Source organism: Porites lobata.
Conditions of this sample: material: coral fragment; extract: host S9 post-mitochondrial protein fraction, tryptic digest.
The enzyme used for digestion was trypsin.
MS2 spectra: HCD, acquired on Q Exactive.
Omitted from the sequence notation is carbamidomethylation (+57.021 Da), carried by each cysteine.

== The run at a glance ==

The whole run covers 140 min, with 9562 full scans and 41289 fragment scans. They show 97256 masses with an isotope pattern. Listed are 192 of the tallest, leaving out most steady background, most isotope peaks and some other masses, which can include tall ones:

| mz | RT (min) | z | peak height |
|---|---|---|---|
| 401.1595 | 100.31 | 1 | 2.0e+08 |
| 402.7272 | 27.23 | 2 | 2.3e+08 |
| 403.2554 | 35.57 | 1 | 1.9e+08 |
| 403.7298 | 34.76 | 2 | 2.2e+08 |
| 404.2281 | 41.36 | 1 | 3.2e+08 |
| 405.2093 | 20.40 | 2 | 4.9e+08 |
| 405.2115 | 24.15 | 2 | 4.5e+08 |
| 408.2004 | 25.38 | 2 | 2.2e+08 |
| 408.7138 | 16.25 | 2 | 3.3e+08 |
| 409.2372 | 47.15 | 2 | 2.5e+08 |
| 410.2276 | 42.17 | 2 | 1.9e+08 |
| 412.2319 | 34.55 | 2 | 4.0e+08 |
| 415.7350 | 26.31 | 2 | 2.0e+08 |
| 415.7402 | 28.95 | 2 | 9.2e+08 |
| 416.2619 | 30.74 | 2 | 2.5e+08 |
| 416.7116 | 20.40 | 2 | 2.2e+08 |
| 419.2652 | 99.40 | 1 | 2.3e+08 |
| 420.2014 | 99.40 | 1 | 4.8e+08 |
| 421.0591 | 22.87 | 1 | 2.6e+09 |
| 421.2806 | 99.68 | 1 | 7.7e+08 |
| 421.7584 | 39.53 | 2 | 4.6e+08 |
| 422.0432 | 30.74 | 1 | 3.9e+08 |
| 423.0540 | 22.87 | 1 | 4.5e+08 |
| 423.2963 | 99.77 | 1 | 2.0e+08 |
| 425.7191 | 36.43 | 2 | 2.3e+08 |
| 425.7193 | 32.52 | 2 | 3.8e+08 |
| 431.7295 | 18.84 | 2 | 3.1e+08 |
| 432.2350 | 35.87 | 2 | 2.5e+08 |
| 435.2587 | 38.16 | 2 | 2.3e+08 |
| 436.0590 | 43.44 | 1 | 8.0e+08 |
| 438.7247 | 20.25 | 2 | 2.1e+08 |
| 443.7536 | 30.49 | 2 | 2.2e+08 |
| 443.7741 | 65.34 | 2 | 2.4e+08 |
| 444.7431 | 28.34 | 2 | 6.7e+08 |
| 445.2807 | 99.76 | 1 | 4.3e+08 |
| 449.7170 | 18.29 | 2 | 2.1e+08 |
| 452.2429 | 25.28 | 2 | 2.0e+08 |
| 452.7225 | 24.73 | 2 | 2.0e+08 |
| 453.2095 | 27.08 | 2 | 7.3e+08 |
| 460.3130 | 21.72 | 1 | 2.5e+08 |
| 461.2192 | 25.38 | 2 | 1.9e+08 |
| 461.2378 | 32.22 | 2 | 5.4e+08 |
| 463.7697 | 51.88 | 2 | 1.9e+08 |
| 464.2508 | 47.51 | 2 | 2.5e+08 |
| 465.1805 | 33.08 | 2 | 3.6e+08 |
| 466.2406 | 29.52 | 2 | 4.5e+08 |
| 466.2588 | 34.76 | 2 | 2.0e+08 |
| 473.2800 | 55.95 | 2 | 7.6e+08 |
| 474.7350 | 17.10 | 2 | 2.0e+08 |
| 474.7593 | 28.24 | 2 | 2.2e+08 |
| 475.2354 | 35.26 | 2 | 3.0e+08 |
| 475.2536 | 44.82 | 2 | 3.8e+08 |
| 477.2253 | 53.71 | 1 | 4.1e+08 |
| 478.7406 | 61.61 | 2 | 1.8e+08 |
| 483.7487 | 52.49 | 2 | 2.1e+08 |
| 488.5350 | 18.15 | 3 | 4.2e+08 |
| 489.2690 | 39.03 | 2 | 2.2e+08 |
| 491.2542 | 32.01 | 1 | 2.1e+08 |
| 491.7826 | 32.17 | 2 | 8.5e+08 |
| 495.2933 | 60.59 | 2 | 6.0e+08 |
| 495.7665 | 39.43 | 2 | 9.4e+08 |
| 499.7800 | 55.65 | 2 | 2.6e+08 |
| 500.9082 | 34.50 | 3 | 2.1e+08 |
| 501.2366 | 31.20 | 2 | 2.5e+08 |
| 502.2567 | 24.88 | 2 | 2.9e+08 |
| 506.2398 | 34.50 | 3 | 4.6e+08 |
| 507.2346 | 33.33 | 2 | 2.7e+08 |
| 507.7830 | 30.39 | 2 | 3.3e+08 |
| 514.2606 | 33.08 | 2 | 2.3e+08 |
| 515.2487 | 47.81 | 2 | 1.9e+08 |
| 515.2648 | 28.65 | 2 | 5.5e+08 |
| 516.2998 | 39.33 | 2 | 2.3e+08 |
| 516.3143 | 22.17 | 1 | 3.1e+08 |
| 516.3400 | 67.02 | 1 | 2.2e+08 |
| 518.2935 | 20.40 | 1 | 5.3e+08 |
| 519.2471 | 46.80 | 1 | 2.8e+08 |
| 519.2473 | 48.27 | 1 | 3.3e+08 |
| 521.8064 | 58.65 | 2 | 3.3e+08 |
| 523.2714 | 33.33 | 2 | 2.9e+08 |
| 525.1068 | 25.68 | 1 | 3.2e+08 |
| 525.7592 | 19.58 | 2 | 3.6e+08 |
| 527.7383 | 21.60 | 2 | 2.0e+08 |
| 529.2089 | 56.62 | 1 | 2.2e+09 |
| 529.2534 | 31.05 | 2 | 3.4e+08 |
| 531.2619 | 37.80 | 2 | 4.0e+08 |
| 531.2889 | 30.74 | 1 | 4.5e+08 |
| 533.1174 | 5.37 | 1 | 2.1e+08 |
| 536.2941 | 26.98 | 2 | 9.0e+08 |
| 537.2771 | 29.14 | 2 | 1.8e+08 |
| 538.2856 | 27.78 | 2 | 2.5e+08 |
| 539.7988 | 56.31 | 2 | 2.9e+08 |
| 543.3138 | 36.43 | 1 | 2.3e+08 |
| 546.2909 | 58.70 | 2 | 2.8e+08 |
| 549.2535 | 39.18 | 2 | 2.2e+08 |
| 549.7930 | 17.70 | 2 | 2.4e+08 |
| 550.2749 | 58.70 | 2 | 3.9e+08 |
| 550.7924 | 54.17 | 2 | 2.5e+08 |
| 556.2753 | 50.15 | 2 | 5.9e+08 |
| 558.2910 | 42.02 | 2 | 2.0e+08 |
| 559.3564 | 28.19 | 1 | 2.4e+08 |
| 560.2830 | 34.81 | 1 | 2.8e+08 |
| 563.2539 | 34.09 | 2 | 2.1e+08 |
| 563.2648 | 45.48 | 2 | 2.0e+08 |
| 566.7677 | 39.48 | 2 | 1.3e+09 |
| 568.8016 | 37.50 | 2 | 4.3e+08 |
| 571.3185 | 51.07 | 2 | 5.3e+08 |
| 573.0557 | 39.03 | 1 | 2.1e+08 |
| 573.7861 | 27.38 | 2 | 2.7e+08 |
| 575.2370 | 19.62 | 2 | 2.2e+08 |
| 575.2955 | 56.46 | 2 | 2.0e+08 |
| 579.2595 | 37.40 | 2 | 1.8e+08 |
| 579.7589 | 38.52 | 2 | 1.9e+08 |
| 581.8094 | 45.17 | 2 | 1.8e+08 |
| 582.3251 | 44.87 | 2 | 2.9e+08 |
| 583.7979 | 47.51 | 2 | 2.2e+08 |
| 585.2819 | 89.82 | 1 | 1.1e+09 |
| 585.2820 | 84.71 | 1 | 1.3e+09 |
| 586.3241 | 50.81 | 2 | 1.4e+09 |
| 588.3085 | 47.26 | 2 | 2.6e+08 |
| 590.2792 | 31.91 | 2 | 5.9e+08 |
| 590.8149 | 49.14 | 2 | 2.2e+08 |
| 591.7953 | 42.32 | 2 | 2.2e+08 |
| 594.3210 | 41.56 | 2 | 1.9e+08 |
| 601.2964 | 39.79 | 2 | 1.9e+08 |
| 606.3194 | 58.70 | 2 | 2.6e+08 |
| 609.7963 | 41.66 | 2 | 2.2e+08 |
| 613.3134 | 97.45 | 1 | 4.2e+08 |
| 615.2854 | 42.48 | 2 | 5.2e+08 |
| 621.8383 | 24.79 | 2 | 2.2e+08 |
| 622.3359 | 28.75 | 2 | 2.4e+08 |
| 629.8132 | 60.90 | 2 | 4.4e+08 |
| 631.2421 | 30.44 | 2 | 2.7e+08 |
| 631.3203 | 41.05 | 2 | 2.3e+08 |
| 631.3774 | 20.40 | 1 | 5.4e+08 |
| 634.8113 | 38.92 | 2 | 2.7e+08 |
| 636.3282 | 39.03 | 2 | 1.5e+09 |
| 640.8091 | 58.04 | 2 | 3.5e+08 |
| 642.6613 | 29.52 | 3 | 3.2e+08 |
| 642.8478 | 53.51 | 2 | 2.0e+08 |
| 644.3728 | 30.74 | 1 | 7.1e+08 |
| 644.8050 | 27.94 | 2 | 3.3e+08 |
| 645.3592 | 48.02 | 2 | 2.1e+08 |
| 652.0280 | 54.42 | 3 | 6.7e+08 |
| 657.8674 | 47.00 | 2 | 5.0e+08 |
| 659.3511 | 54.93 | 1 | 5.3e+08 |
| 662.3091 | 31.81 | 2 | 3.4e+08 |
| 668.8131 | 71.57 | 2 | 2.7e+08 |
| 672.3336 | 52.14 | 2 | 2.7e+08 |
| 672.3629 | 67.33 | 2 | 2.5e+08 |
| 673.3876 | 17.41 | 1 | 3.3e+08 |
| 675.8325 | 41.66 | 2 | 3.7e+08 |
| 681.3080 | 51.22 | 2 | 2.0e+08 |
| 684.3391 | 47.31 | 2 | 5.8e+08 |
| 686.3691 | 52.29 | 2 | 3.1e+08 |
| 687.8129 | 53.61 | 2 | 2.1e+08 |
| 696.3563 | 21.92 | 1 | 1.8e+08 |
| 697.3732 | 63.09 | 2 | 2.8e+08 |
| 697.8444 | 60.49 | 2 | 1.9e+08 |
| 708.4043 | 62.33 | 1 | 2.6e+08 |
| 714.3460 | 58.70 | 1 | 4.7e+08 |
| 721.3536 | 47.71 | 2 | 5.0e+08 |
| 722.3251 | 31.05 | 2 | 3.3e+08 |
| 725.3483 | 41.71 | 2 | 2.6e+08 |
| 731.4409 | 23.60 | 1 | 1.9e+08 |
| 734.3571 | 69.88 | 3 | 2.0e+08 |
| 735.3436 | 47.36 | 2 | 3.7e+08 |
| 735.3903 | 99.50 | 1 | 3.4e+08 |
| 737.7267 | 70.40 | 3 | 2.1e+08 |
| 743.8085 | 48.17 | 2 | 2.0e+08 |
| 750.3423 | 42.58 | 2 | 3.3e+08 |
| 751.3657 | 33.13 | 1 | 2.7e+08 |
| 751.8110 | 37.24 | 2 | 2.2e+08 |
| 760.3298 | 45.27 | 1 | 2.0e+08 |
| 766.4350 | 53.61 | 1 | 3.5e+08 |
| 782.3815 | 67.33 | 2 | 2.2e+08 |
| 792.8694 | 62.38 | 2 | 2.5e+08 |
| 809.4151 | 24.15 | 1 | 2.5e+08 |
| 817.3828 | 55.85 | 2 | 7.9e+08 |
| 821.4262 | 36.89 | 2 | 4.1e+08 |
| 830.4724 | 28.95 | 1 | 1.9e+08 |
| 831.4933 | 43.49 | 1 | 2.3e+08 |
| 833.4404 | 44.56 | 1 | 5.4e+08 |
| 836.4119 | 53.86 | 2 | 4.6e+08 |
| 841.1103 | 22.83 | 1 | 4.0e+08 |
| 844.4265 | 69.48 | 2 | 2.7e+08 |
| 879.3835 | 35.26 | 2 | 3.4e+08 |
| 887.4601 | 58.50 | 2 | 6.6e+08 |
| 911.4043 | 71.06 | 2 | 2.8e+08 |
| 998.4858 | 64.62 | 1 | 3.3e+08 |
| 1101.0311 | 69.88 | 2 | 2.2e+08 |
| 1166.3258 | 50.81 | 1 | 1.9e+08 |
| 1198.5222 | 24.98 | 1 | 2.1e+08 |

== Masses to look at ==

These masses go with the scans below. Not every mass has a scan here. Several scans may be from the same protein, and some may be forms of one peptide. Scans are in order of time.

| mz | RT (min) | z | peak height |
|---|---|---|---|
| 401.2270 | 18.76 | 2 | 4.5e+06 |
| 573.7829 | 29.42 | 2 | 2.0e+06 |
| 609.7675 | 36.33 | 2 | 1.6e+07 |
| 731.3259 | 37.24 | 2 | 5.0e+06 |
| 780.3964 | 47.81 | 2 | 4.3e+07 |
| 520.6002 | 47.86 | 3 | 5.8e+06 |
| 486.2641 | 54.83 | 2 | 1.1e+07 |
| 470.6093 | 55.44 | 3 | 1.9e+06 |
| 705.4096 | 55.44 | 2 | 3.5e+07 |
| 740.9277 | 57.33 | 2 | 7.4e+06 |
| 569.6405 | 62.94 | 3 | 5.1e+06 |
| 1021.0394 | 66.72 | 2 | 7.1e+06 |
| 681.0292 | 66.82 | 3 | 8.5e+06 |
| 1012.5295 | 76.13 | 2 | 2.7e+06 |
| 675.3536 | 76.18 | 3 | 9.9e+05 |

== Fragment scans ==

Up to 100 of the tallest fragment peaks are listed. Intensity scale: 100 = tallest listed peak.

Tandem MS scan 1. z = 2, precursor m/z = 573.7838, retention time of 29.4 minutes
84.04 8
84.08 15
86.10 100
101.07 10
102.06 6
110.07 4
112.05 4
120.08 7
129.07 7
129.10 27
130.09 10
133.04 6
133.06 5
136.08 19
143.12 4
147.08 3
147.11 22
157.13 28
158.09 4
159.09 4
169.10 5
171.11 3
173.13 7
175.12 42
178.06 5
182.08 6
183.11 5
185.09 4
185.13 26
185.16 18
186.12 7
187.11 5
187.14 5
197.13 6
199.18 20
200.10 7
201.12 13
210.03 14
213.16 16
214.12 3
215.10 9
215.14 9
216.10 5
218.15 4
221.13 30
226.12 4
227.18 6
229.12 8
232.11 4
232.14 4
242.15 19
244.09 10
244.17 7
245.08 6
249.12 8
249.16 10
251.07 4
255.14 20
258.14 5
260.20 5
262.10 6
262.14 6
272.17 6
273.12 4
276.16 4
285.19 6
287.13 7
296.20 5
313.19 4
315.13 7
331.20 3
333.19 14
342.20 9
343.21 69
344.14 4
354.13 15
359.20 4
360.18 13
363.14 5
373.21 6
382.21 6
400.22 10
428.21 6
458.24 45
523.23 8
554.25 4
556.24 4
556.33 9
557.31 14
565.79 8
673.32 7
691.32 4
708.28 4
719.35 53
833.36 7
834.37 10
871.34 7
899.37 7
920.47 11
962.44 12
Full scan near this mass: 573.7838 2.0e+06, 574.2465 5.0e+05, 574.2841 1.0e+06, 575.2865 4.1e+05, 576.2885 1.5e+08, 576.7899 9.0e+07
Possible sequences:
  LAGADPVTCSR (secure)
Protein: DJ-1/PfpI domain-containing protein (PLOB_00039809, A0ABN8PBL2)
Assigned peaks: 175.12 [y1+]; 523.23 [y4+]; 719.35 [y6+]; 360.18 [y6++]; 834.37 [y7+]; 962.44 [y9+]; 185.13 [b2+]; 242.15 [b3+]; 313.19 [b4+]; 428.21 [b5+]; 158.09 [y1-NH3+]; 157.13 [a2+]; 285.19 [a4+]; 400.22 [a5+]; 200.10 [internal AGA]; 244.09 [internal GAD]; 315.13 [internal AGAD]; 86.10 [imm(L/I)]; 133.04 [imm(C(cam))]

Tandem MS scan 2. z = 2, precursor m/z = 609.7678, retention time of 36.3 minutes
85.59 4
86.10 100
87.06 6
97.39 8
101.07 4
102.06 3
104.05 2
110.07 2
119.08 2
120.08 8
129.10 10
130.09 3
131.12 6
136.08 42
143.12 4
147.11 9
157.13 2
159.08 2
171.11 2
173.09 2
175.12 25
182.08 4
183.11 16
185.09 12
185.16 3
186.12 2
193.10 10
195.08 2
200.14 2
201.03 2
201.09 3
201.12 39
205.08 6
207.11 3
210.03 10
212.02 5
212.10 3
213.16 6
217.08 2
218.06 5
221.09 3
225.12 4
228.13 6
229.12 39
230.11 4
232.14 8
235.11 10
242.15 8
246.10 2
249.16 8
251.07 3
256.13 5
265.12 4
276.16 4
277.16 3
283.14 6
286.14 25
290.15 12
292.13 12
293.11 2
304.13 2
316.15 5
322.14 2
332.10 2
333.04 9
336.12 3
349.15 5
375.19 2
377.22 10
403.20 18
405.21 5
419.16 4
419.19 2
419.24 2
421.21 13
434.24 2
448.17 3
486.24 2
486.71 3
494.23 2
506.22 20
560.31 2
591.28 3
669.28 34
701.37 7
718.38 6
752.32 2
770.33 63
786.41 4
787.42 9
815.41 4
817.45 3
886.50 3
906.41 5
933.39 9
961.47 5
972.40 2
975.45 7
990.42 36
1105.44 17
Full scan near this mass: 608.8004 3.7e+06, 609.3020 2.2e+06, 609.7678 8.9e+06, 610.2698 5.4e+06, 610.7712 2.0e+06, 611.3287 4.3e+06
Possible sequences:
  LDGYTYSEDR (secure)
Protein: a variant or close relative of DJ-1/PfpI domain-containing protein (PLOB_00039809, A0ABN8PBL2)
Assigned peaks: 175.12 [y1+]; 290.15 [y2+]; 419.19 [y3+]; 506.22 [y4+]; 669.28 [y5+]; 770.33 [y6+]; 933.39 [y7+]; 990.42 [y8+]; 1105.44 [y9+]; 229.12 [b2+]; 286.14 [b3+]; 752.32 [y6-H2O+]; 972.40 [y8-H2O+]; 486.71 [y8-H2O++]; 201.12 [a2+]; 193.10 [internal GY-CO]; 217.08 [internal SE]; 221.09 [internal GY]; 265.12 [internal YT]; 304.13 [internal GYT-H2O]; 322.14 [internal GYT]; 336.12 [internal DGY]; 86.10 [imm(L/I)]; 102.06 [imm(E)]; 136.08 [imm(Y)]

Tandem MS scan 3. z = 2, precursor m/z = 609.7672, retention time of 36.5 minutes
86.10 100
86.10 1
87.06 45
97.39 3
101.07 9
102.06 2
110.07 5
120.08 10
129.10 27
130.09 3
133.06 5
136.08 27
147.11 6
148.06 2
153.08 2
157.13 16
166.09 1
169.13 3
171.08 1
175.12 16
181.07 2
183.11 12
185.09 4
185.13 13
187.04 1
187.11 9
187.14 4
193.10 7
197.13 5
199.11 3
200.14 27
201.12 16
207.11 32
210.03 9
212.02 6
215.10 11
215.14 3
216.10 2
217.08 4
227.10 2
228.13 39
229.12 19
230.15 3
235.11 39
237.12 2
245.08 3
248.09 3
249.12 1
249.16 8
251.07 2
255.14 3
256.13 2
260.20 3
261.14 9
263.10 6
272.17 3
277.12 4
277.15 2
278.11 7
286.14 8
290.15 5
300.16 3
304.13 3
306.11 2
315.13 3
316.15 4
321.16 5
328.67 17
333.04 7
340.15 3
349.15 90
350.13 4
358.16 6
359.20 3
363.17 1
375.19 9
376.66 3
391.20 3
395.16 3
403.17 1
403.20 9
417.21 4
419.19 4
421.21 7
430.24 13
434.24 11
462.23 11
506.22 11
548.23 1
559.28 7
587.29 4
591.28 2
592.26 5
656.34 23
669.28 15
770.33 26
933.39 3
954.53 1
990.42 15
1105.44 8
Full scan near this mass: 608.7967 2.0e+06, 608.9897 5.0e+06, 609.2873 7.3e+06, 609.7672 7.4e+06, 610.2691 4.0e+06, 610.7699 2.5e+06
The same precursor as scan 2 and at about the same time. The peaks in common include scan 2's y2+, y3+, y4+, y5+, y6+, y7+, y8+ and y9+.
Possible sequences:
  LDGYTYSEDR (secure)
Protein: a variant or close relative of DJ-1/PfpI domain-containing protein (PLOB_00039809, A0ABN8PBL2)
Assigned peaks: 175.12 [y1+]; 290.15 [y2+]; 419.19 [y3+]; 506.22 [y4+]; 669.28 [y5+]; 770.33 [y6+]; 933.39 [y7+]; 990.42 [y8+]; 1105.44 [y9+]; 229.12 [b2+]; 286.14 [b3+]; 376.66 [y6-H2O++]; 201.12 [a2+]; 86.10 [imm(L/I)]; 102.06 [imm(E)]; 136.08 [imm(Y)]

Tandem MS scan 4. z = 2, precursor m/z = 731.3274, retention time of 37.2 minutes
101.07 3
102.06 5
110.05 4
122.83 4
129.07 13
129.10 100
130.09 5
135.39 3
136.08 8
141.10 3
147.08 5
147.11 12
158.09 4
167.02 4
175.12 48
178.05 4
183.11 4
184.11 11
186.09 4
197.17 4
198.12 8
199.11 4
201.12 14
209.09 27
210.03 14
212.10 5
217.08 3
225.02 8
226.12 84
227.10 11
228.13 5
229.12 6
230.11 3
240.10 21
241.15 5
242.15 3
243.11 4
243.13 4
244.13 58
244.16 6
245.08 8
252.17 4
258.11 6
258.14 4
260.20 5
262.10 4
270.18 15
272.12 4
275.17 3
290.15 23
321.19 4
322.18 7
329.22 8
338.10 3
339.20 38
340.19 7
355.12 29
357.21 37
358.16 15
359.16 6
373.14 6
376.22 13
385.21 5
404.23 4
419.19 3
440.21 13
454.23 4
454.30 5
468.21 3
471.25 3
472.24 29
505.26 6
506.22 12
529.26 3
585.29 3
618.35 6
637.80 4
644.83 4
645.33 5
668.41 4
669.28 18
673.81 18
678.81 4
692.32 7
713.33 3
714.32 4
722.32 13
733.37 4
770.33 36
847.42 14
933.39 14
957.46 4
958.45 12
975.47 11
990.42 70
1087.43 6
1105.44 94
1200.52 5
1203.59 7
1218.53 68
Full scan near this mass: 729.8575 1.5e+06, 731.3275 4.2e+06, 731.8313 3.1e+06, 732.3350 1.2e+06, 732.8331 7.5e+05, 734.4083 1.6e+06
Relative to scan 2, this peptide measures about 243.12 Da heavier. Recurring here: that scan's y2+, y3+, y4+, y5+, y6+, y7+, y8+ and y9+. Moved by the same mass: scan 2's b2+ to 472.24 (b4+ here), b3+ to 529.26 (b5+ here).
Possible sequences:
  DKLDGYTYSEDR (secure)
Protein: a variant or close relative of DJ-1/PfpI domain-containing protein (PLOB_00039809, A0ABN8PBL2)
Assigned peaks: 175.12 [y1+]; 290.15 [y2+]; 419.19 [y3+]; 506.22 [y4+]; 669.28 [y5+]; 770.33 [y6+]; 933.39 [y7+]; 990.42 [y8+]; 1105.44 [y9+]; 1218.53 [y10+]; 673.81 [y11++]; 244.13 [b2+]; 357.21 [b3+]; 472.24 [b4+]; 529.26 [b5+]; 692.32 [b6+]; 158.09 [y1-NH3+]; 1087.43 [y9-H2O+]; 1200.52 [y10-H2O+]; 226.12 [b2-H2O+]; 227.10 [b2-NH3+]; 339.20 [b3-H2O+]; 340.19 [b3-NH3+]; 454.23 [b4-H2O+]; 329.22 [a3+]; 722.32 [precursor-H2O++]; 201.12 [internal LD-CO]; 217.08 [internal SE]; 229.12 [internal LD]; 245.08 [internal ED]; 102.06 [imm(E)]; 136.08 [imm(Y)]

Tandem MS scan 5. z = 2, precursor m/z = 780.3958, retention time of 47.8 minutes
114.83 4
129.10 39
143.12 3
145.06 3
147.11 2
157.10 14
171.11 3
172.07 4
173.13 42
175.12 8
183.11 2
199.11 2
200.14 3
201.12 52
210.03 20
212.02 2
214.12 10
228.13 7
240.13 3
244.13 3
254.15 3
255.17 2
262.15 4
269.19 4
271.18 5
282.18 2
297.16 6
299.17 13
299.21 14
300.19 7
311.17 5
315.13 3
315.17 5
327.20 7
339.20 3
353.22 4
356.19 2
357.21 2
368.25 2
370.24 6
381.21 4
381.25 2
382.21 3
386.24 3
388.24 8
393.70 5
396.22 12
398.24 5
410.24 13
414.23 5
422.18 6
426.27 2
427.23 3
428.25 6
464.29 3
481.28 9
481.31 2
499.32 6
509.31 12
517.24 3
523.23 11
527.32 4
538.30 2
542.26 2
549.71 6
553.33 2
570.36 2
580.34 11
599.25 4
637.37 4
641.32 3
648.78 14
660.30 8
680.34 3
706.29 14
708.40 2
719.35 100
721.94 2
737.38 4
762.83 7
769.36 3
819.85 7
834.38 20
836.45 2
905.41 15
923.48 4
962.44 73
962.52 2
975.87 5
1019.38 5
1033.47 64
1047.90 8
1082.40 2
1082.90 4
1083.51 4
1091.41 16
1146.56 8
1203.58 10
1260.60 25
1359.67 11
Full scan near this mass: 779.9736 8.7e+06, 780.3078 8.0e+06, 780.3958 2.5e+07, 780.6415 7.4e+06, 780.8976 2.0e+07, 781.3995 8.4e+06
Compared with scan 1, this peptide measures about 413.22 Da heavier. The peaks in common include scan 1's y1+, y4+, y6+, y7+ and y9+.
Possible sequences:
  TVVGGLAGADPVTCSR (secure)
Protein: DJ-1/PfpI domain-containing protein (PLOB_00039809, A0ABN8PBL2)
Assigned peaks: 175.12 [y1+]; 262.15 [y2+]; 422.18 [y3+]; 523.23 [y4+]; 719.35 [y6+]; 834.38 [y7+]; 905.41 [y8+]; 962.44 [y9+]; 1033.47 [y10+]; 517.24 [y10++]; 1146.56 [y11+]; 1203.58 [y12+]; 1260.60 [y13+]; 1359.67 [y14+]; 680.34 [y14++]; 201.12 [b2+]; 300.19 [b3+]; 357.21 [b4+]; 414.23 [b5+]; 527.32 [b6+]; 183.11 [b2-H2O+]; 282.18 [b3-H2O+]; 339.20 [b4-H2O+]; 396.22 [b5-H2O+]; 509.31 [b6-H2O+]; 580.34 [b7-H2O+]; 637.37 [b8-H2O+]; 708.40 [b9-H2O+]; 173.13 [a2+]; 386.24 [a5+]; 499.32 [a6+]; 129.10 [internal VG-CO]; 143.12 [internal GL-CO]; 157.10 [internal VG]; 171.11 [internal GL]; 214.12 [internal VGG]; 228.13 [internal GGL]; 299.17 [internal GGLA]; 315.13 [internal AGAD]; 327.20 [internal VGGL]

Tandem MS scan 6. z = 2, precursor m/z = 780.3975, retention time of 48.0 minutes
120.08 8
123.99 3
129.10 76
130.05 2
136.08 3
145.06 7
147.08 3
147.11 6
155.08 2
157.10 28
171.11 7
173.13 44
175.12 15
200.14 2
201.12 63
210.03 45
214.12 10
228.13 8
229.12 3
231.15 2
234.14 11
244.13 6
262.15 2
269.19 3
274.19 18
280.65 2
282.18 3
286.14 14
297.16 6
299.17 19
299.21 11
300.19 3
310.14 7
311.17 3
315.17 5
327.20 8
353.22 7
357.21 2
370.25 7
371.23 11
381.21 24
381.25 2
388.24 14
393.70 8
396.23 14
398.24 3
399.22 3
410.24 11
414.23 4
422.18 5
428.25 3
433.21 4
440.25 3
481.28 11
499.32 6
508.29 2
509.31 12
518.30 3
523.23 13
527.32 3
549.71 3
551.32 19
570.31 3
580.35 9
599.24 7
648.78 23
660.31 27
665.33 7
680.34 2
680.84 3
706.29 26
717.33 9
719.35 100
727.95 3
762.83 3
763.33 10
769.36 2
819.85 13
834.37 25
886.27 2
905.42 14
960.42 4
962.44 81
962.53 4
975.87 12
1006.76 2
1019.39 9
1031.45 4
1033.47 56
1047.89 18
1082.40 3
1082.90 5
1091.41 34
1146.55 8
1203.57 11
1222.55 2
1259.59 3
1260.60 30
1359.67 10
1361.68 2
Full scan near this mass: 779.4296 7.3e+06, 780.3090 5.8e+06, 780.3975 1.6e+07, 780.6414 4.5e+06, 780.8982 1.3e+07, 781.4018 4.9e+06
Same precursor as scan 5 and at about the same time. Recurring here: that scan's y8+, y9+, y10+, y11+, y12+, y13+, y14+ and y14++.
Possible sequences:
  TVVGGLAGADPVTCSR (secure)
Protein: DJ-1/PfpI domain-containing protein (PLOB_00039809, A0ABN8PBL2)
Assigned peaks: 175.12 [y1+]; 262.15 [y2+]; 422.18 [y3+]; 523.23 [y4+]; 719.35 [y6+]; 834.37 [y7+]; 905.42 [y8+]; 962.44 [y9+]; 1033.47 [y10+]; 1146.55 [y11+]; 1203.57 [y12+]; 1260.60 [y13+]; 1359.67 [y14+]; 680.34 [y14++]; 201.12 [b2+]; 300.19 [b3+]; 357.21 [b4+]; 414.23 [b5+]; 527.32 [b6+]; 282.18 [b3-H2O+]; 396.23 [b5-H2O+]; 509.31 [b6-H2O+]; 580.35 [b7-H2O+]; 173.13 [a2+]; 499.32 [a6+]; 129.10 [internal VG-CO]; 157.10 [internal VG]; 171.11 [internal GL]; 214.12 [internal VGG]; 228.13 [internal GGL]; 299.17 [internal GGLA]; 327.20 [internal VGGL]; 680.84 [y14++ M+1]

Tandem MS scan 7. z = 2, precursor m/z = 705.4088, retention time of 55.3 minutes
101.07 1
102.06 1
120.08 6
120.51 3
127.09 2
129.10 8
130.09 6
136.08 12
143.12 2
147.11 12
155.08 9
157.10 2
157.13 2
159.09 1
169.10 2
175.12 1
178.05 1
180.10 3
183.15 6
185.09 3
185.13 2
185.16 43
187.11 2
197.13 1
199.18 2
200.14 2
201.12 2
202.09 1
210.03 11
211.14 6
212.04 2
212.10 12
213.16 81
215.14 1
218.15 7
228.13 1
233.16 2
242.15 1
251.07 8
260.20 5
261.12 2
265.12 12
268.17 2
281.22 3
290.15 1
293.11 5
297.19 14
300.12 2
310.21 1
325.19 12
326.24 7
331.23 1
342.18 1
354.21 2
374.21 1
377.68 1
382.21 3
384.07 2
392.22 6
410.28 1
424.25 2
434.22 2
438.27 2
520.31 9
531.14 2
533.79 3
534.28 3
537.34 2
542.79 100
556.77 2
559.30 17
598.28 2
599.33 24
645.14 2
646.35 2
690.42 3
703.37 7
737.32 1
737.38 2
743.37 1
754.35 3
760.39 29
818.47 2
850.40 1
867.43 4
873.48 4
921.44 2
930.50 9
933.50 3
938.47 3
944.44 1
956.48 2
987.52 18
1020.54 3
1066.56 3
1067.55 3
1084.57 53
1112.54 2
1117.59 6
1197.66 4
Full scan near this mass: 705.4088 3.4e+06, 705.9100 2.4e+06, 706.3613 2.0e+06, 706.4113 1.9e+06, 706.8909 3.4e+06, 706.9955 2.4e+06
Possible sequences:
  VILPGGLGGSNNLAK (secure)
Protein: DJ-1/PfpI domain-containing protein (PLOB_00039809, A0ABN8PBL2)
Assigned peaks: 147.11 [y1+]; 218.15 [y2+]; 331.23 [y3+]; 646.35 [y6+]; 703.37 [y7+]; 760.39 [y8+]; 873.48 [y9+]; 930.50 [y10+]; 987.52 [y11+]; 1084.57 [y12+]; 542.79 [y12++]; 1197.66 [y13+]; 599.33 [y13++]; 213.16 [b2+]; 326.24 [b3+]; 537.34 [b6+]; 129.10 [y1-H2O+]; 130.09 [y1-NH3+]; 200.14 [y2-H2O+]; 201.12 [y2-NH3+]; 743.37 [y8-NH3+]; 1066.56 [y12-H2O+]; 1067.55 [y12-NH3+]; 533.79 [y12-H2O++]; 534.28 [y12-NH3++]; 185.16 [a2+]; 127.09 [internal PG-CO]; 155.08 [internal PG]; 157.13 [internal LA-CO]; 183.15 [internal LP-CO]; 185.13 [internal LA]; 211.14 [internal LP]; 212.10 [internal PGG]; 228.13 [internal NL]; 268.17 [internal LPG]; 325.19 [internal LPGG]; 342.18 [internal NNL]; 382.21 [internal PGGLG]

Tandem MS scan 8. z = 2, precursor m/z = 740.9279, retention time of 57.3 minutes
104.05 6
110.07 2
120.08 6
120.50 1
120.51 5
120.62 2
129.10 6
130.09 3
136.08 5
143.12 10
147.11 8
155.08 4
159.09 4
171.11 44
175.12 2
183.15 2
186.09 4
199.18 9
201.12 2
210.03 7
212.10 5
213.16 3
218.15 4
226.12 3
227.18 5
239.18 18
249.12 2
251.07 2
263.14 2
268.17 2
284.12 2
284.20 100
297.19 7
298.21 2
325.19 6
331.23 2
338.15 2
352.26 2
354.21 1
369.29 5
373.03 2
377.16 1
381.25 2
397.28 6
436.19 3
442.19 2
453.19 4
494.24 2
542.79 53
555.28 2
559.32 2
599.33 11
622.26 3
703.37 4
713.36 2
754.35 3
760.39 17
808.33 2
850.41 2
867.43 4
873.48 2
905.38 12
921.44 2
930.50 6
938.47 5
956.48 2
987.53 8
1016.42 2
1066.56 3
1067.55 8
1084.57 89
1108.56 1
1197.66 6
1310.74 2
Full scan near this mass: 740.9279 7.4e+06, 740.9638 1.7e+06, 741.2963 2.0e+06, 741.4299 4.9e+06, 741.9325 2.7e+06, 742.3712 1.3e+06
Relative to scan 7, this peptide measures about 71.04 Da heavier. Shared peaks include that scan's y8+, y9+, y10+, y11+, y12+, y12++, y13+ and y13++. Moved by the same mass: scan 7's b2+ to 284.20 (b3+ here), b3+ to 397.28 (b4+ here).
Possible sequences:
  AVILPGGLGGSNNLAK (secure)
Protein: DJ-1/PfpI domain-containing protein (PLOB_00039809, A0ABN8PBL2)
Assigned peaks: 147.11 [y1+]; 218.15 [y2+]; 331.23 [y3+]; 559.32 [y5+]; 703.37 [y7+]; 760.39 [y8+]; 873.48 [y9+]; 930.50 [y10+]; 987.53 [y11+]; 1084.57 [y12+]; 542.79 [y12++]; 1197.66 [y13+]; 599.33 [y13++]; 1310.74 [y14+]; 171.11 [b2+]; 284.20 [b3+]; 397.28 [b4+]; 129.10 [y1-H2O+]; 130.09 [y1-NH3+]; 201.12 [y2-NH3+]; 1066.56 [y12-H2O+]; 1067.55 [y12-NH3+]; 143.12 [a2+]; 369.29 [a4+]; 155.08 [internal PG]; 199.18 [internal IL-CO]; 212.10 [internal PGG]; 213.16 [internal VI]; 227.18 [internal IL]; 268.17 [internal LPG]; 325.19 [internal LPGG]; 381.25 [internal ILPG]

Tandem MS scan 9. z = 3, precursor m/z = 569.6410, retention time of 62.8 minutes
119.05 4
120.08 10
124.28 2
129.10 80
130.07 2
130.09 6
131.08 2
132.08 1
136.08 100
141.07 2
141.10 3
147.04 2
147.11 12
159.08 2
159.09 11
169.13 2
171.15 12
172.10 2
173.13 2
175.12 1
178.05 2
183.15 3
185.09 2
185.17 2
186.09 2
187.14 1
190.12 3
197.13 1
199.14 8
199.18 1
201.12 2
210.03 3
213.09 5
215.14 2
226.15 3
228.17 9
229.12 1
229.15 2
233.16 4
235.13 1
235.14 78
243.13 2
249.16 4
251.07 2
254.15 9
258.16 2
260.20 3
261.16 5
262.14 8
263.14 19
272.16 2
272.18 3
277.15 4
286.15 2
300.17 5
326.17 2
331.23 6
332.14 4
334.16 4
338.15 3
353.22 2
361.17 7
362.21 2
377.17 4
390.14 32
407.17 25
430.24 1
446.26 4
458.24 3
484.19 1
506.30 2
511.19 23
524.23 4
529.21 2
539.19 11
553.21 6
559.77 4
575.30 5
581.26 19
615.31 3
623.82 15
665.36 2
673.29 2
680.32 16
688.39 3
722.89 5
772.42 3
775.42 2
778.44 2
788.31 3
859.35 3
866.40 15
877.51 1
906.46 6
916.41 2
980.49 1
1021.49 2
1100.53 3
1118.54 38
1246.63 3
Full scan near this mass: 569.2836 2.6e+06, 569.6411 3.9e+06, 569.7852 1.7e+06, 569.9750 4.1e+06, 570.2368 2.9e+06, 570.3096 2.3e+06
Possible sequences:
  YVVVKPDMSLEDAIK (secure)
Protein: DJ-1/PfpI domain-containing protein (PLOB_00039809, A0ABN8PBL2)
Assigned peaks: 147.11 [y1+]; 260.20 [y2+]; 331.23 [y3+]; 446.26 [y4+]; 575.30 [y5+]; 688.39 [y6+]; 775.42 [y7+]; 906.46 [y8+]; 1021.49 [y9+]; 1118.54 [y10+]; 559.77 [y10++]; 1246.63 [y11+]; 623.82 [y11++]; 722.89 [y13++]; 772.42 [y14++]; 263.14 [b2+]; 362.21 [b3+]; 129.10 [y1-H2O+]; 130.09 [y1-NH3+]; 1100.53 [y10-H2O+]; 615.31 [y11-NH3++]; 458.24 [b8-NH3++]; 680.32 [b12-NH3++]; 235.14 [a2+]; 171.15 [internal VV-CO]; 173.13 [internal SL-CO]; 185.09 [internal PD-CO]; 199.14 [internal VV]; 201.12 [internal SL]; 213.09 [internal PD]; 215.14 [internal LE-CO]; 226.15 [internal KP]; 228.17 [internal VK]; 243.13 [internal LE]; 673.29 [internal PDMSLE]; 136.08 [imm(Y)]

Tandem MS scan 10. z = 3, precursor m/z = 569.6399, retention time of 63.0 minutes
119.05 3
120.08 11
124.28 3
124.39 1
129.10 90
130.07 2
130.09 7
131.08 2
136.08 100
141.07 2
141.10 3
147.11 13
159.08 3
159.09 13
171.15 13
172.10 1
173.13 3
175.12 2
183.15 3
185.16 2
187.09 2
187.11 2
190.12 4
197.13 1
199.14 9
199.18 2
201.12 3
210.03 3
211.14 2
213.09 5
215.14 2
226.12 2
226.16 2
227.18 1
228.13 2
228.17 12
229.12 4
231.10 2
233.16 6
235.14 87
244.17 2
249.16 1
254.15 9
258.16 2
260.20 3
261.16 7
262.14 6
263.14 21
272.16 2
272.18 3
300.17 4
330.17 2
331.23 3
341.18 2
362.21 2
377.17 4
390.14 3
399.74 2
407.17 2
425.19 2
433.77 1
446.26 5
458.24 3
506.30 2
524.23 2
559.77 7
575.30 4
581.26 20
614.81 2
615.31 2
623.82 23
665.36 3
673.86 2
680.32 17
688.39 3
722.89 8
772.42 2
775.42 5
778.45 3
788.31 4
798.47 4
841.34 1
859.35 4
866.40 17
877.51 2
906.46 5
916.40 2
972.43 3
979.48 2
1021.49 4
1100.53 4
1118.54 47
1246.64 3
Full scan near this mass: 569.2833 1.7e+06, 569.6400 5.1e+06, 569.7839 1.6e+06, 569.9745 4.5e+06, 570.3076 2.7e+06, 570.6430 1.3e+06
The same precursor as scan 9 and at about the same time. Recurring here: that scan's y8+, y9+, y10+, y10++, y11+, y11++, y13++ and y14++.
Possible sequences:
  YVVVKPDMSLEDAIK (secure)
Protein: DJ-1/PfpI domain-containing protein (PLOB_00039809, A0ABN8PBL2)
Assigned peaks: 147.11 [y1+]; 260.20 [y2+]; 331.23 [y3+]; 446.26 [y4+]; 575.30 [y5+]; 688.39 [y6+]; 775.42 [y7+]; 906.46 [y8+]; 1021.49 [y9+]; 1118.54 [y10+]; 559.77 [y10++]; 1246.64 [y11+]; 623.82 [y11++]; 722.89 [y13++]; 772.42 [y14++]; 263.14 [b2+]; 362.21 [b3+]; 129.10 [y1-H2O+]; 130.09 [y1-NH3+]; 1100.53 [y10-H2O+]; 614.81 [y11-H2O++]; 615.31 [y11-NH3++]; 458.24 [b8-NH3++]; 680.32 [b12-NH3++]; 235.14 [a2+]; 171.15 [internal VV-CO]; 173.13 [internal SL-CO]; 199.14 [internal VV]; 201.12 [internal SL]; 213.09 [internal PD]; 226.16 [internal KP]; 228.17 [internal VK]; 330.17 [internal SLE]; 341.18 [internal KPD]; 136.08 [imm(Y)]

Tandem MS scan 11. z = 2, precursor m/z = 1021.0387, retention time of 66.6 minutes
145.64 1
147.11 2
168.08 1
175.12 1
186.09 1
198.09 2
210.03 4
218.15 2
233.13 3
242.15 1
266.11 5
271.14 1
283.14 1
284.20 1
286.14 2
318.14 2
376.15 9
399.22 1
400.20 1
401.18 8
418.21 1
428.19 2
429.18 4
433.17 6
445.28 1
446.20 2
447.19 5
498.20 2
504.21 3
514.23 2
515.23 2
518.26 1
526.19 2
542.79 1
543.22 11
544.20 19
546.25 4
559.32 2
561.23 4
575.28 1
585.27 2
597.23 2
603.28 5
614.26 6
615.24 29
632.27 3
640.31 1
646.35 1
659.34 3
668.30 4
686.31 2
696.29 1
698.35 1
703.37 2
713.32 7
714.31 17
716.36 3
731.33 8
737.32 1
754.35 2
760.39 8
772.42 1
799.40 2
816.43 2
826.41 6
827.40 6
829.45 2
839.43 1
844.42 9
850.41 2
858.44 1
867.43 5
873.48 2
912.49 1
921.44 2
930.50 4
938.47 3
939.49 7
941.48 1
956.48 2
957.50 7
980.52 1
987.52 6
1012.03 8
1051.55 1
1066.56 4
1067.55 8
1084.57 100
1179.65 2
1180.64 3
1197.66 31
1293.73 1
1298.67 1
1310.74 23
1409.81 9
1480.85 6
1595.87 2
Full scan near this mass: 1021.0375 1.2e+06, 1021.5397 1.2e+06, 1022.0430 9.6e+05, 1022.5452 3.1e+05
Relative to scan 8, this peptide measures about 560.22 Da heavier. Shared peaks include scan 8's y8+, y9+, y10+, y11+, y12+, y12++, y13+ and y14+. Shifted by that mass: scan 8's b2+ to 731.33 (b7+ here), b3+ to 844.42 (b8+ here), b4+ to 957.50 (b9+ here).
Possible sequences:
  QGPYDAVILPGGLGGSNNLAK (secure)
Protein: DJ-1/PfpI domain-containing protein (PLOB_00039809, A0ABN8PBL2)
Assigned peaks: 147.11 [y1+]; 218.15 [y2+]; 445.28 [y4+]; 559.32 [y5+]; 646.35 [y6+]; 703.37 [y7+]; 760.39 [y8+]; 873.48 [y9+]; 930.50 [y10+]; 987.52 [y11+]; 1084.57 [y12+]; 542.79 [y12++]; 1197.66 [y13+]; 1310.74 [y14+]; 1409.81 [y15+]; 1480.85 [y16+]; 1595.87 [y17+]; 186.09 [b2+]; 283.14 [b3+]; 446.20 [b4+]; 561.23 [b5+]; 632.27 [b6+]; 731.33 [b7+]; 844.42 [b8+]; 957.50 [b9+]; 912.49 [y10-H2O+]; 1066.56 [y12-H2O+]; 1067.55 [y12-NH3+]; 1179.65 [y13-H2O+]; 1180.64 [y13-NH3+]; 168.08 [b2-H2O+]; 266.11 [b3-NH3+]; 428.19 [b4-H2O+]; 429.18 [b4-NH3+]; 543.22 [b5-H2O+]; 544.20 [b5-NH3+]; 614.26 [b6-H2O+]; 615.24 [b6-NH3+]; 713.32 [b7-H2O+]; 714.31 [b7-NH3+]; 826.41 [b8-H2O+]; 827.40 [b8-NH3+]; 939.49 [b9-H2O+]; 418.21 [a4+]; 816.43 [a8+]; 1012.03 [precursor-H2O++]; 284.20 [internal AVI]; 286.14 [internal DAV]; 318.14 [internal GPY]; 376.15 [internal PYD]; 399.22 [internal DAVI]; 433.17 [internal GPYD]; 447.19 [internal PYDA]; 546.25 [internal PYDAV]; 659.34 [internal PYDAVI]

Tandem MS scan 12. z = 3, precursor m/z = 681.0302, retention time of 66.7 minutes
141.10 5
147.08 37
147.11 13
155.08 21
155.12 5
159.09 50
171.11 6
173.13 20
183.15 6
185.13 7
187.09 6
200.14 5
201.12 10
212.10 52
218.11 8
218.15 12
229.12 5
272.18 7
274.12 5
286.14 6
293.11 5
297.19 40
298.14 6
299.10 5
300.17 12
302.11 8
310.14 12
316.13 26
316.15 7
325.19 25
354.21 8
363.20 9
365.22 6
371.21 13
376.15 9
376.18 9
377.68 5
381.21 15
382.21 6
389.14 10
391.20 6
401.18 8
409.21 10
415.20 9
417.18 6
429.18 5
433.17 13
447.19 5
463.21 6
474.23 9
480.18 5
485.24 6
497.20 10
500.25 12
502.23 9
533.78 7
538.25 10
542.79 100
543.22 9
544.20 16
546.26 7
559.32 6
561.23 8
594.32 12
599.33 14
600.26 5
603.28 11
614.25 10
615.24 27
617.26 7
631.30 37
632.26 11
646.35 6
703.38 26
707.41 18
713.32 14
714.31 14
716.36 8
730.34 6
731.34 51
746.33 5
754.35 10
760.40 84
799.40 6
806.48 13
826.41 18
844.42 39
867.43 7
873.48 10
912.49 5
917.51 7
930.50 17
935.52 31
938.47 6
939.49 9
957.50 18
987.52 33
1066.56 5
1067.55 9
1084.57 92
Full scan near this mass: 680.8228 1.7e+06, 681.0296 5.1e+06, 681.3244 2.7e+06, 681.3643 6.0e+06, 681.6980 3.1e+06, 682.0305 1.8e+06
The same neutral mass as scan 11, in a different charge state and at about the same time. Shared peaks include scan 11's y6+, y7+, y8+, y9+, y10+, y11+, y12+ and y12++.
Possible sequences:
  QGPYDAVILPGGLGGSNNLAK (secure)
Protein: DJ-1/PfpI domain-containing protein (PLOB_00039809, A0ABN8PBL2)
Assigned peaks: 147.11 [y1+]; 218.15 [y2+]; 559.32 [y5+]; 646.35 [y6+]; 703.38 [y7+]; 760.40 [y8+]; 873.48 [y9+]; 930.50 [y10+]; 987.52 [y11+]; 1084.57 [y12+]; 542.79 [y12++]; 599.33 [y13++]; 561.23 [b5+]; 632.26 [b6+]; 731.34 [b7+]; 844.42 [b8+]; 957.50 [b9+]; 200.14 [y2-H2O+]; 201.12 [y2-NH3+]; 912.49 [y10-H2O+]; 1066.56 [y12-H2O+]; 1067.55 [y12-NH3+]; 533.78 [y12-H2O++]; 429.18 [b4-NH3+]; 543.22 [b5-H2O+]; 544.20 [b5-NH3+]; 614.25 [b6-H2O+]; 615.24 [b6-NH3+]; 713.32 [b7-H2O+]; 714.31 [b7-NH3+]; 826.41 [b8-H2O+]; 939.49 [b9-H2O+]; 155.08 [internal GP]; 171.11 [internal AV]; 185.13 [internal LA]; 212.10 [internal PGG]; 286.14 [internal DAV]; 325.19 [internal LPGG]; 376.15 [internal PYD]; 382.21 [internal PGGLG]; 433.17 [internal GPYD]; 447.19 [internal PYDA]; 546.26 [internal PYDAV]

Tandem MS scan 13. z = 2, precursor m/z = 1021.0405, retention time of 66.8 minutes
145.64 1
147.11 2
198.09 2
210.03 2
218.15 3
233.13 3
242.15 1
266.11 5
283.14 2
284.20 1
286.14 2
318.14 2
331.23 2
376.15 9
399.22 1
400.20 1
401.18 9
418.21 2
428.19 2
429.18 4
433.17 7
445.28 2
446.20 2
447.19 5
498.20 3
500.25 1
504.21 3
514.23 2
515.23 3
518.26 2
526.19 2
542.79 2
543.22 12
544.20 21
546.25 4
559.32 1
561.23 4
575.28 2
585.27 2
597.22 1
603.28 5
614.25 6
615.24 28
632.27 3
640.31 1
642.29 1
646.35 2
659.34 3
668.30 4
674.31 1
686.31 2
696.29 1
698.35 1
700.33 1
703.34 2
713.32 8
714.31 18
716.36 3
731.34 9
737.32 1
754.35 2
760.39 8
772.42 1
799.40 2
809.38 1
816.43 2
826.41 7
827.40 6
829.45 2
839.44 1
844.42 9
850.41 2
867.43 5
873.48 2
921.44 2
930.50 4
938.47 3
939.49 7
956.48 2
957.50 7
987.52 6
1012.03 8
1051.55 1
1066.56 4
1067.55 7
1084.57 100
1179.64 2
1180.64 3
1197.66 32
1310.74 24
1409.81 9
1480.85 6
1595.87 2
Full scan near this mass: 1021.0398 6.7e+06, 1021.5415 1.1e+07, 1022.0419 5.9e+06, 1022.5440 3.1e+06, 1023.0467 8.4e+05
Same neutral mass as scan 12, at another charge and at about the same time. Recurring here: that scan's y5+, y6+, y8+, y9+, y10+, y11+, y12+ and y12++.
Possible sequences:
  QGPYDAVILPGGLGGSNNLAK (secure)
Protein: DJ-1/PfpI domain-containing protein (PLOB_00039809, A0ABN8PBL2)
Assigned peaks: 147.11 [y1+]; 218.15 [y2+]; 331.23 [y3+]; 445.28 [y4+]; 559.32 [y5+]; 646.35 [y6+]; 760.39 [y8+]; 873.48 [y9+]; 930.50 [y10+]; 987.52 [y11+]; 1084.57 [y12+]; 542.79 [y12++]; 1197.66 [y13+]; 1310.74 [y14+]; 1409.81 [y15+]; 1480.85 [y16+]; 1595.87 [y17+]; 283.14 [b3+]; 446.20 [b4+]; 561.23 [b5+]; 632.27 [b6+]; 731.34 [b7+]; 844.42 [b8+]; 957.50 [b9+]; 1066.56 [y12-H2O+]; 1067.55 [y12-NH3+]; 1179.64 [y13-H2O+]; 1180.64 [y13-NH3+]; 266.11 [b3-NH3+]; 428.19 [b4-H2O+]; 429.18 [b4-NH3+]; 543.22 [b5-H2O+]; 544.20 [b5-NH3+]; 614.25 [b6-H2O+]; 615.24 [b6-NH3+]; 713.32 [b7-H2O+]; 714.31 [b7-NH3+]; 826.41 [b8-H2O+]; 827.40 [b8-NH3+]; 939.49 [b9-H2O+]; 418.21 [a4+]; 703.34 [a7+]; 816.43 [a8+]; 1012.03 [precursor-H2O++]; 284.20 [internal AVI]; 286.14 [internal DAV]; 318.14 [internal GPY]; 376.15 [internal PYD]; 399.22 [internal DAVI]; 433.17 [internal GPYD]; 447.19 [internal PYDA]; 546.25 [internal PYDAV]; 659.34 [internal PYDAVI]

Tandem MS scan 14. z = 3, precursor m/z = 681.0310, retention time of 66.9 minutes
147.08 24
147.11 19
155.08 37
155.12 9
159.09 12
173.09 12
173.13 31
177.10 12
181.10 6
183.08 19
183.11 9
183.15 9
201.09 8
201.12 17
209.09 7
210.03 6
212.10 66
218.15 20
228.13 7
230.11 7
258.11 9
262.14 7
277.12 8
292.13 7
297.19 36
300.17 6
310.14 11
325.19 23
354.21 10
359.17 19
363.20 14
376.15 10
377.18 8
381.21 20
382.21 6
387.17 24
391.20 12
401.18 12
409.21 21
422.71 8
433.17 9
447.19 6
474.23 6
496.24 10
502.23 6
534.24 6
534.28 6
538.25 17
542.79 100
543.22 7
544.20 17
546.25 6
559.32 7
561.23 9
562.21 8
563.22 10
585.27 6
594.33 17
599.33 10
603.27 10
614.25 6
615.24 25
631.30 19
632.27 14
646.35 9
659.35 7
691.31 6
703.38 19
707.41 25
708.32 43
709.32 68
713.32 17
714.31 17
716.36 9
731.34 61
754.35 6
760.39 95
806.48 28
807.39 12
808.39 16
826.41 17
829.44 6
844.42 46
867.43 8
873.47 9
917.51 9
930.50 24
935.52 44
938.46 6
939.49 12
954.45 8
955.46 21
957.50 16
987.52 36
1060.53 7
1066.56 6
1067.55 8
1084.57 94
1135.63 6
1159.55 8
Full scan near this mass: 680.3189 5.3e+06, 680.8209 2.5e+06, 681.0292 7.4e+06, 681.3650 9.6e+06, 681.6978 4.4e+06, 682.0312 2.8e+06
The same precursor as scan 12 and at about the same time. The peaks in common include that scan's y7+, y8+, y9+, y10+, y11+, y12+, y12++ and y13++.
Possible sequences:
  QGPYDAVILPGGLGGSNNLAK (secure)
Protein: DJ-1/PfpI domain-containing protein (PLOB_00039809, A0ABN8PBL2)
Assigned peaks: 147.11 [y1+]; 218.15 [y2+]; 559.32 [y5+]; 646.35 [y6+]; 703.38 [y7+]; 760.39 [y8+]; 873.47 [y9+]; 930.50 [y10+]; 987.52 [y11+]; 1084.57 [y12+]; 542.79 [y12++]; 599.33 [y13++]; 561.23 [b5+]; 632.27 [b6+]; 731.34 [b7+]; 844.42 [b8+]; 957.50 [b9+]; 201.12 [y2-NH3+]; 1066.56 [y12-H2O+]; 1067.55 [y12-NH3+]; 543.22 [b5-H2O+]; 544.20 [b5-NH3+]; 614.25 [b6-H2O+]; 615.24 [b6-NH3+]; 713.32 [b7-H2O+]; 714.31 [b7-NH3+]; 826.41 [b8-H2O+]; 939.49 [b9-H2O+]; 155.08 [internal GP]; 212.10 [internal PGG]; 228.13 [internal NL]; 325.19 [internal LPGG]; 376.15 [internal PYD]; 382.21 [internal PGGLG]; 433.17 [internal GPYD]; 447.19 [internal PYDA]; 546.25 [internal PYDAV]

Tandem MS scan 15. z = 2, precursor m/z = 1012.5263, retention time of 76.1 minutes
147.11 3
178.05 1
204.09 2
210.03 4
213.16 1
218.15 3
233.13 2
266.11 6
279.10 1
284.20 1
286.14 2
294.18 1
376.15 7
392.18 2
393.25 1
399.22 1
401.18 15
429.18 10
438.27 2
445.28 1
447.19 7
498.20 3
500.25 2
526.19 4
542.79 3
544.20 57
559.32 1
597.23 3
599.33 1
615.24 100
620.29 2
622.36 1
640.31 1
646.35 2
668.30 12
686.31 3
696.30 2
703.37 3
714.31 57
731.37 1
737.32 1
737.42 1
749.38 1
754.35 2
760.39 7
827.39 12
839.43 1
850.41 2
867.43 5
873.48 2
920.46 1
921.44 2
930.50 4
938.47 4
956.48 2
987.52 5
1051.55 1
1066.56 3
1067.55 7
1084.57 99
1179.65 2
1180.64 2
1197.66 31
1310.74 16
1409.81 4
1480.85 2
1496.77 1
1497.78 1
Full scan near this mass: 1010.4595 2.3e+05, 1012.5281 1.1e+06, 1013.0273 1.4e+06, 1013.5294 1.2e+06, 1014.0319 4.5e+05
Against scan 11, this peptide measures about 17.02 Da lighter. Recurring here: that scan's y10+, y11+, y12+, y12++, y13+, y14+, y15+ and y16+. Moved by the same mass: that scan's b3+ to 266.11, b4+ to 429.18, b5+ to 544.20, b6+ to 615.24, b7+ to 714.31.
Possible sequences:
  (pyro)-QGPYDAVILPGGLGGSNNLAK (secure)
Protein: DJ-1/PfpI domain-containing protein (PLOB_00039809, A0ABN8PBL2)
Assigned peaks: 147.11 [y1+]; 218.15 [y2+]; 445.28 [y4+]; 559.32 [y5+]; 646.35 [y6+]; 703.37 [y7+]; 760.39 [y8+]; 873.48 [y9+]; 930.50 [y10+]; 987.52 [y11+]; 1084.57 [y12+]; 542.79 [y12++]; 1197.66 [y13+]; 599.33 [y13++]; 1310.74 [y14+]; 1409.81 [y15+]; 1480.85 [y16+]; 266.11 [b3+]; 429.18 [b4+]; 544.20 [b5+]; 615.24 [b6+]; 714.31 [b7+]; 827.39 [b8+]; 1066.56 [y12-H2O+]; 1067.55 [y12-NH3+]; 1179.65 [y13-H2O+]; 1180.64 [y13-NH3+]; 526.19 [b5-H2O+]; 597.23 [b6-H2O+]; 696.30 [b7-H2O+]; 401.18 [a4+]; 686.31 [a7+]; 213.16 [internal VI]; 279.10 [internal YD]; 284.20 [internal AVI]; 286.14 [internal DAV]; 376.15 [internal PYD]; 399.22 [internal DAVI]; 447.19 [internal PYDA]

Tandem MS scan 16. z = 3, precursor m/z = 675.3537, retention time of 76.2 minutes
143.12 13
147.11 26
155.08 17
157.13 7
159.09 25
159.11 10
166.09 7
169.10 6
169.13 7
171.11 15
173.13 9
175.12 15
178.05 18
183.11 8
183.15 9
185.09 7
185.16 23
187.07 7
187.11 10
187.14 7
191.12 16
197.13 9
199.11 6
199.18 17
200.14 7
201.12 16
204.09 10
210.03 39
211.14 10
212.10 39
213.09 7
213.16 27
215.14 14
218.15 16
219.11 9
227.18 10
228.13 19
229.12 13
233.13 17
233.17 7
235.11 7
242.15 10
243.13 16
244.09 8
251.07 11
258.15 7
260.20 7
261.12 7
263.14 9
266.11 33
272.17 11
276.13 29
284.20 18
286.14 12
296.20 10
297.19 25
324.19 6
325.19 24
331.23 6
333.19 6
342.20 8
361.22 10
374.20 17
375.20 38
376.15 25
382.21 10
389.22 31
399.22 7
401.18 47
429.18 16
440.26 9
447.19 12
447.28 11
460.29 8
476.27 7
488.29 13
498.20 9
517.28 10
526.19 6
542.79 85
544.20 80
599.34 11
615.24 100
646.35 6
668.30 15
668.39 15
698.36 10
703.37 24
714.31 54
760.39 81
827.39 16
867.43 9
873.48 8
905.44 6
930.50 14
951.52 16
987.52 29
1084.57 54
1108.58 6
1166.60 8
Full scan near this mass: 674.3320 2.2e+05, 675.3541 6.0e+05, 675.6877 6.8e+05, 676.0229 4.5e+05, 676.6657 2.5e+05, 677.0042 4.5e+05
The same neutral mass as scan 15, at another charge and at about the same time. The peaks in common include scan 15's y7+, y8+, y9+, y10+, y11+, y12+, y12++ and y13++.
Possible sequences:
  (pyro)-QGPYDAVILPGGLGGSNNLAK (secure)
Protein: DJ-1/PfpI domain-containing protein (PLOB_00039809, A0ABN8PBL2)
Assigned peaks: 147.11 [y1+]; 218.15 [y2+]; 331.23 [y3+]; 646.35 [y6+]; 703.37 [y7+]; 760.39 [y8+]; 873.48 [y9+]; 930.50 [y10+]; 987.52 [y11+]; 1084.57 [y12+]; 542.79 [y12++]; 599.34 [y13++]; 266.11 [b3+]; 429.18 [b4+]; 544.20 [b5+]; 615.24 [b6+]; 714.31 [b7+]; 827.39 [b8+]; 200.14 [y2-H2O+]; 201.12 [y2-NH3+]; 526.19 [b5-H2O+]; 401.18 [a4+]; 212.10 [internal PGG]; 228.13 [internal GGL]; 284.20 [internal AVI]; 286.14 [internal DAV]; 325.19 [internal LPGG]; 376.15 [internal PYD]; 382.21 [internal PGGLG]; 399.22 [internal DAVI]; 447.19 [internal PYDA]

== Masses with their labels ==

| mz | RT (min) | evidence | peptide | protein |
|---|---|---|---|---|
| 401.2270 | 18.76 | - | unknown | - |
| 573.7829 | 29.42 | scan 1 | LAGADPVTCSR | DJ-1/PfpI domain-containing protein (A0ABN8PBL2) |
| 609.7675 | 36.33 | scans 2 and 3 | LDGYTYSEDR | a variant or close relative of DJ-1/PfpI domain-containing protein (A0ABN8PBL2) |
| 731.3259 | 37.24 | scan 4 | DKLDGYTYSEDR | a variant or close relative of DJ-1/PfpI domain-containing protein (A0ABN8PBL2) |
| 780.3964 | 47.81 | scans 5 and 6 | TVVGGLAGADPVTCSR | DJ-1/PfpI domain-containing protein (A0ABN8PBL2) |
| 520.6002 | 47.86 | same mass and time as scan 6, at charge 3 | TVVGGLAGADPVTCSR | DJ-1/PfpI domain-containing protein (A0ABN8PBL2) |
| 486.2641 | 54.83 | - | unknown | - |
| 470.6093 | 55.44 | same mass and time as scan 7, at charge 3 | VILPGGLGGSNNLAK | DJ-1/PfpI domain-containing protein (A0ABN8PBL2) |
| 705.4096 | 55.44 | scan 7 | VILPGGLGGSNNLAK | DJ-1/PfpI domain-containing protein (A0ABN8PBL2) |
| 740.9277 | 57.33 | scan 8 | AVILPGGLGGSNNLAK | DJ-1/PfpI domain-containing protein (A0ABN8PBL2) |
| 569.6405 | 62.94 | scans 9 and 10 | YVVVKPDMSLEDAIK | DJ-1/PfpI domain-containing protein (A0ABN8PBL2) |
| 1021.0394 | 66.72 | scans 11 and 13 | QGPYDAVILPGGLGGSNNLAK | DJ-1/PfpI domain-containing protein (A0ABN8PBL2) |
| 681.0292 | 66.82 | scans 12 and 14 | QGPYDAVILPGGLGGSNNLAK | DJ-1/PfpI domain-containing protein (A0ABN8PBL2) |
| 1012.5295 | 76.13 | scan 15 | (pyro)-QGPYDAVILPGGLGGSNNLAK | DJ-1/PfpI domain-containing protein (A0ABN8PBL2) |
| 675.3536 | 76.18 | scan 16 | (pyro)-QGPYDAVILPGGLGGSNNLAK | DJ-1/PfpI domain-containing protein (A0ABN8PBL2) |

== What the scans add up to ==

- Scans 1, 2, 3, 4, 5, 6, 7, 8, 9, 10, 11, 12, 13, 14, 15 and 16: 8 peptides of DJ-1/PfpI domain-containing protein (PLOB_00039809, A0ABN8PBL2) or of its close relatives.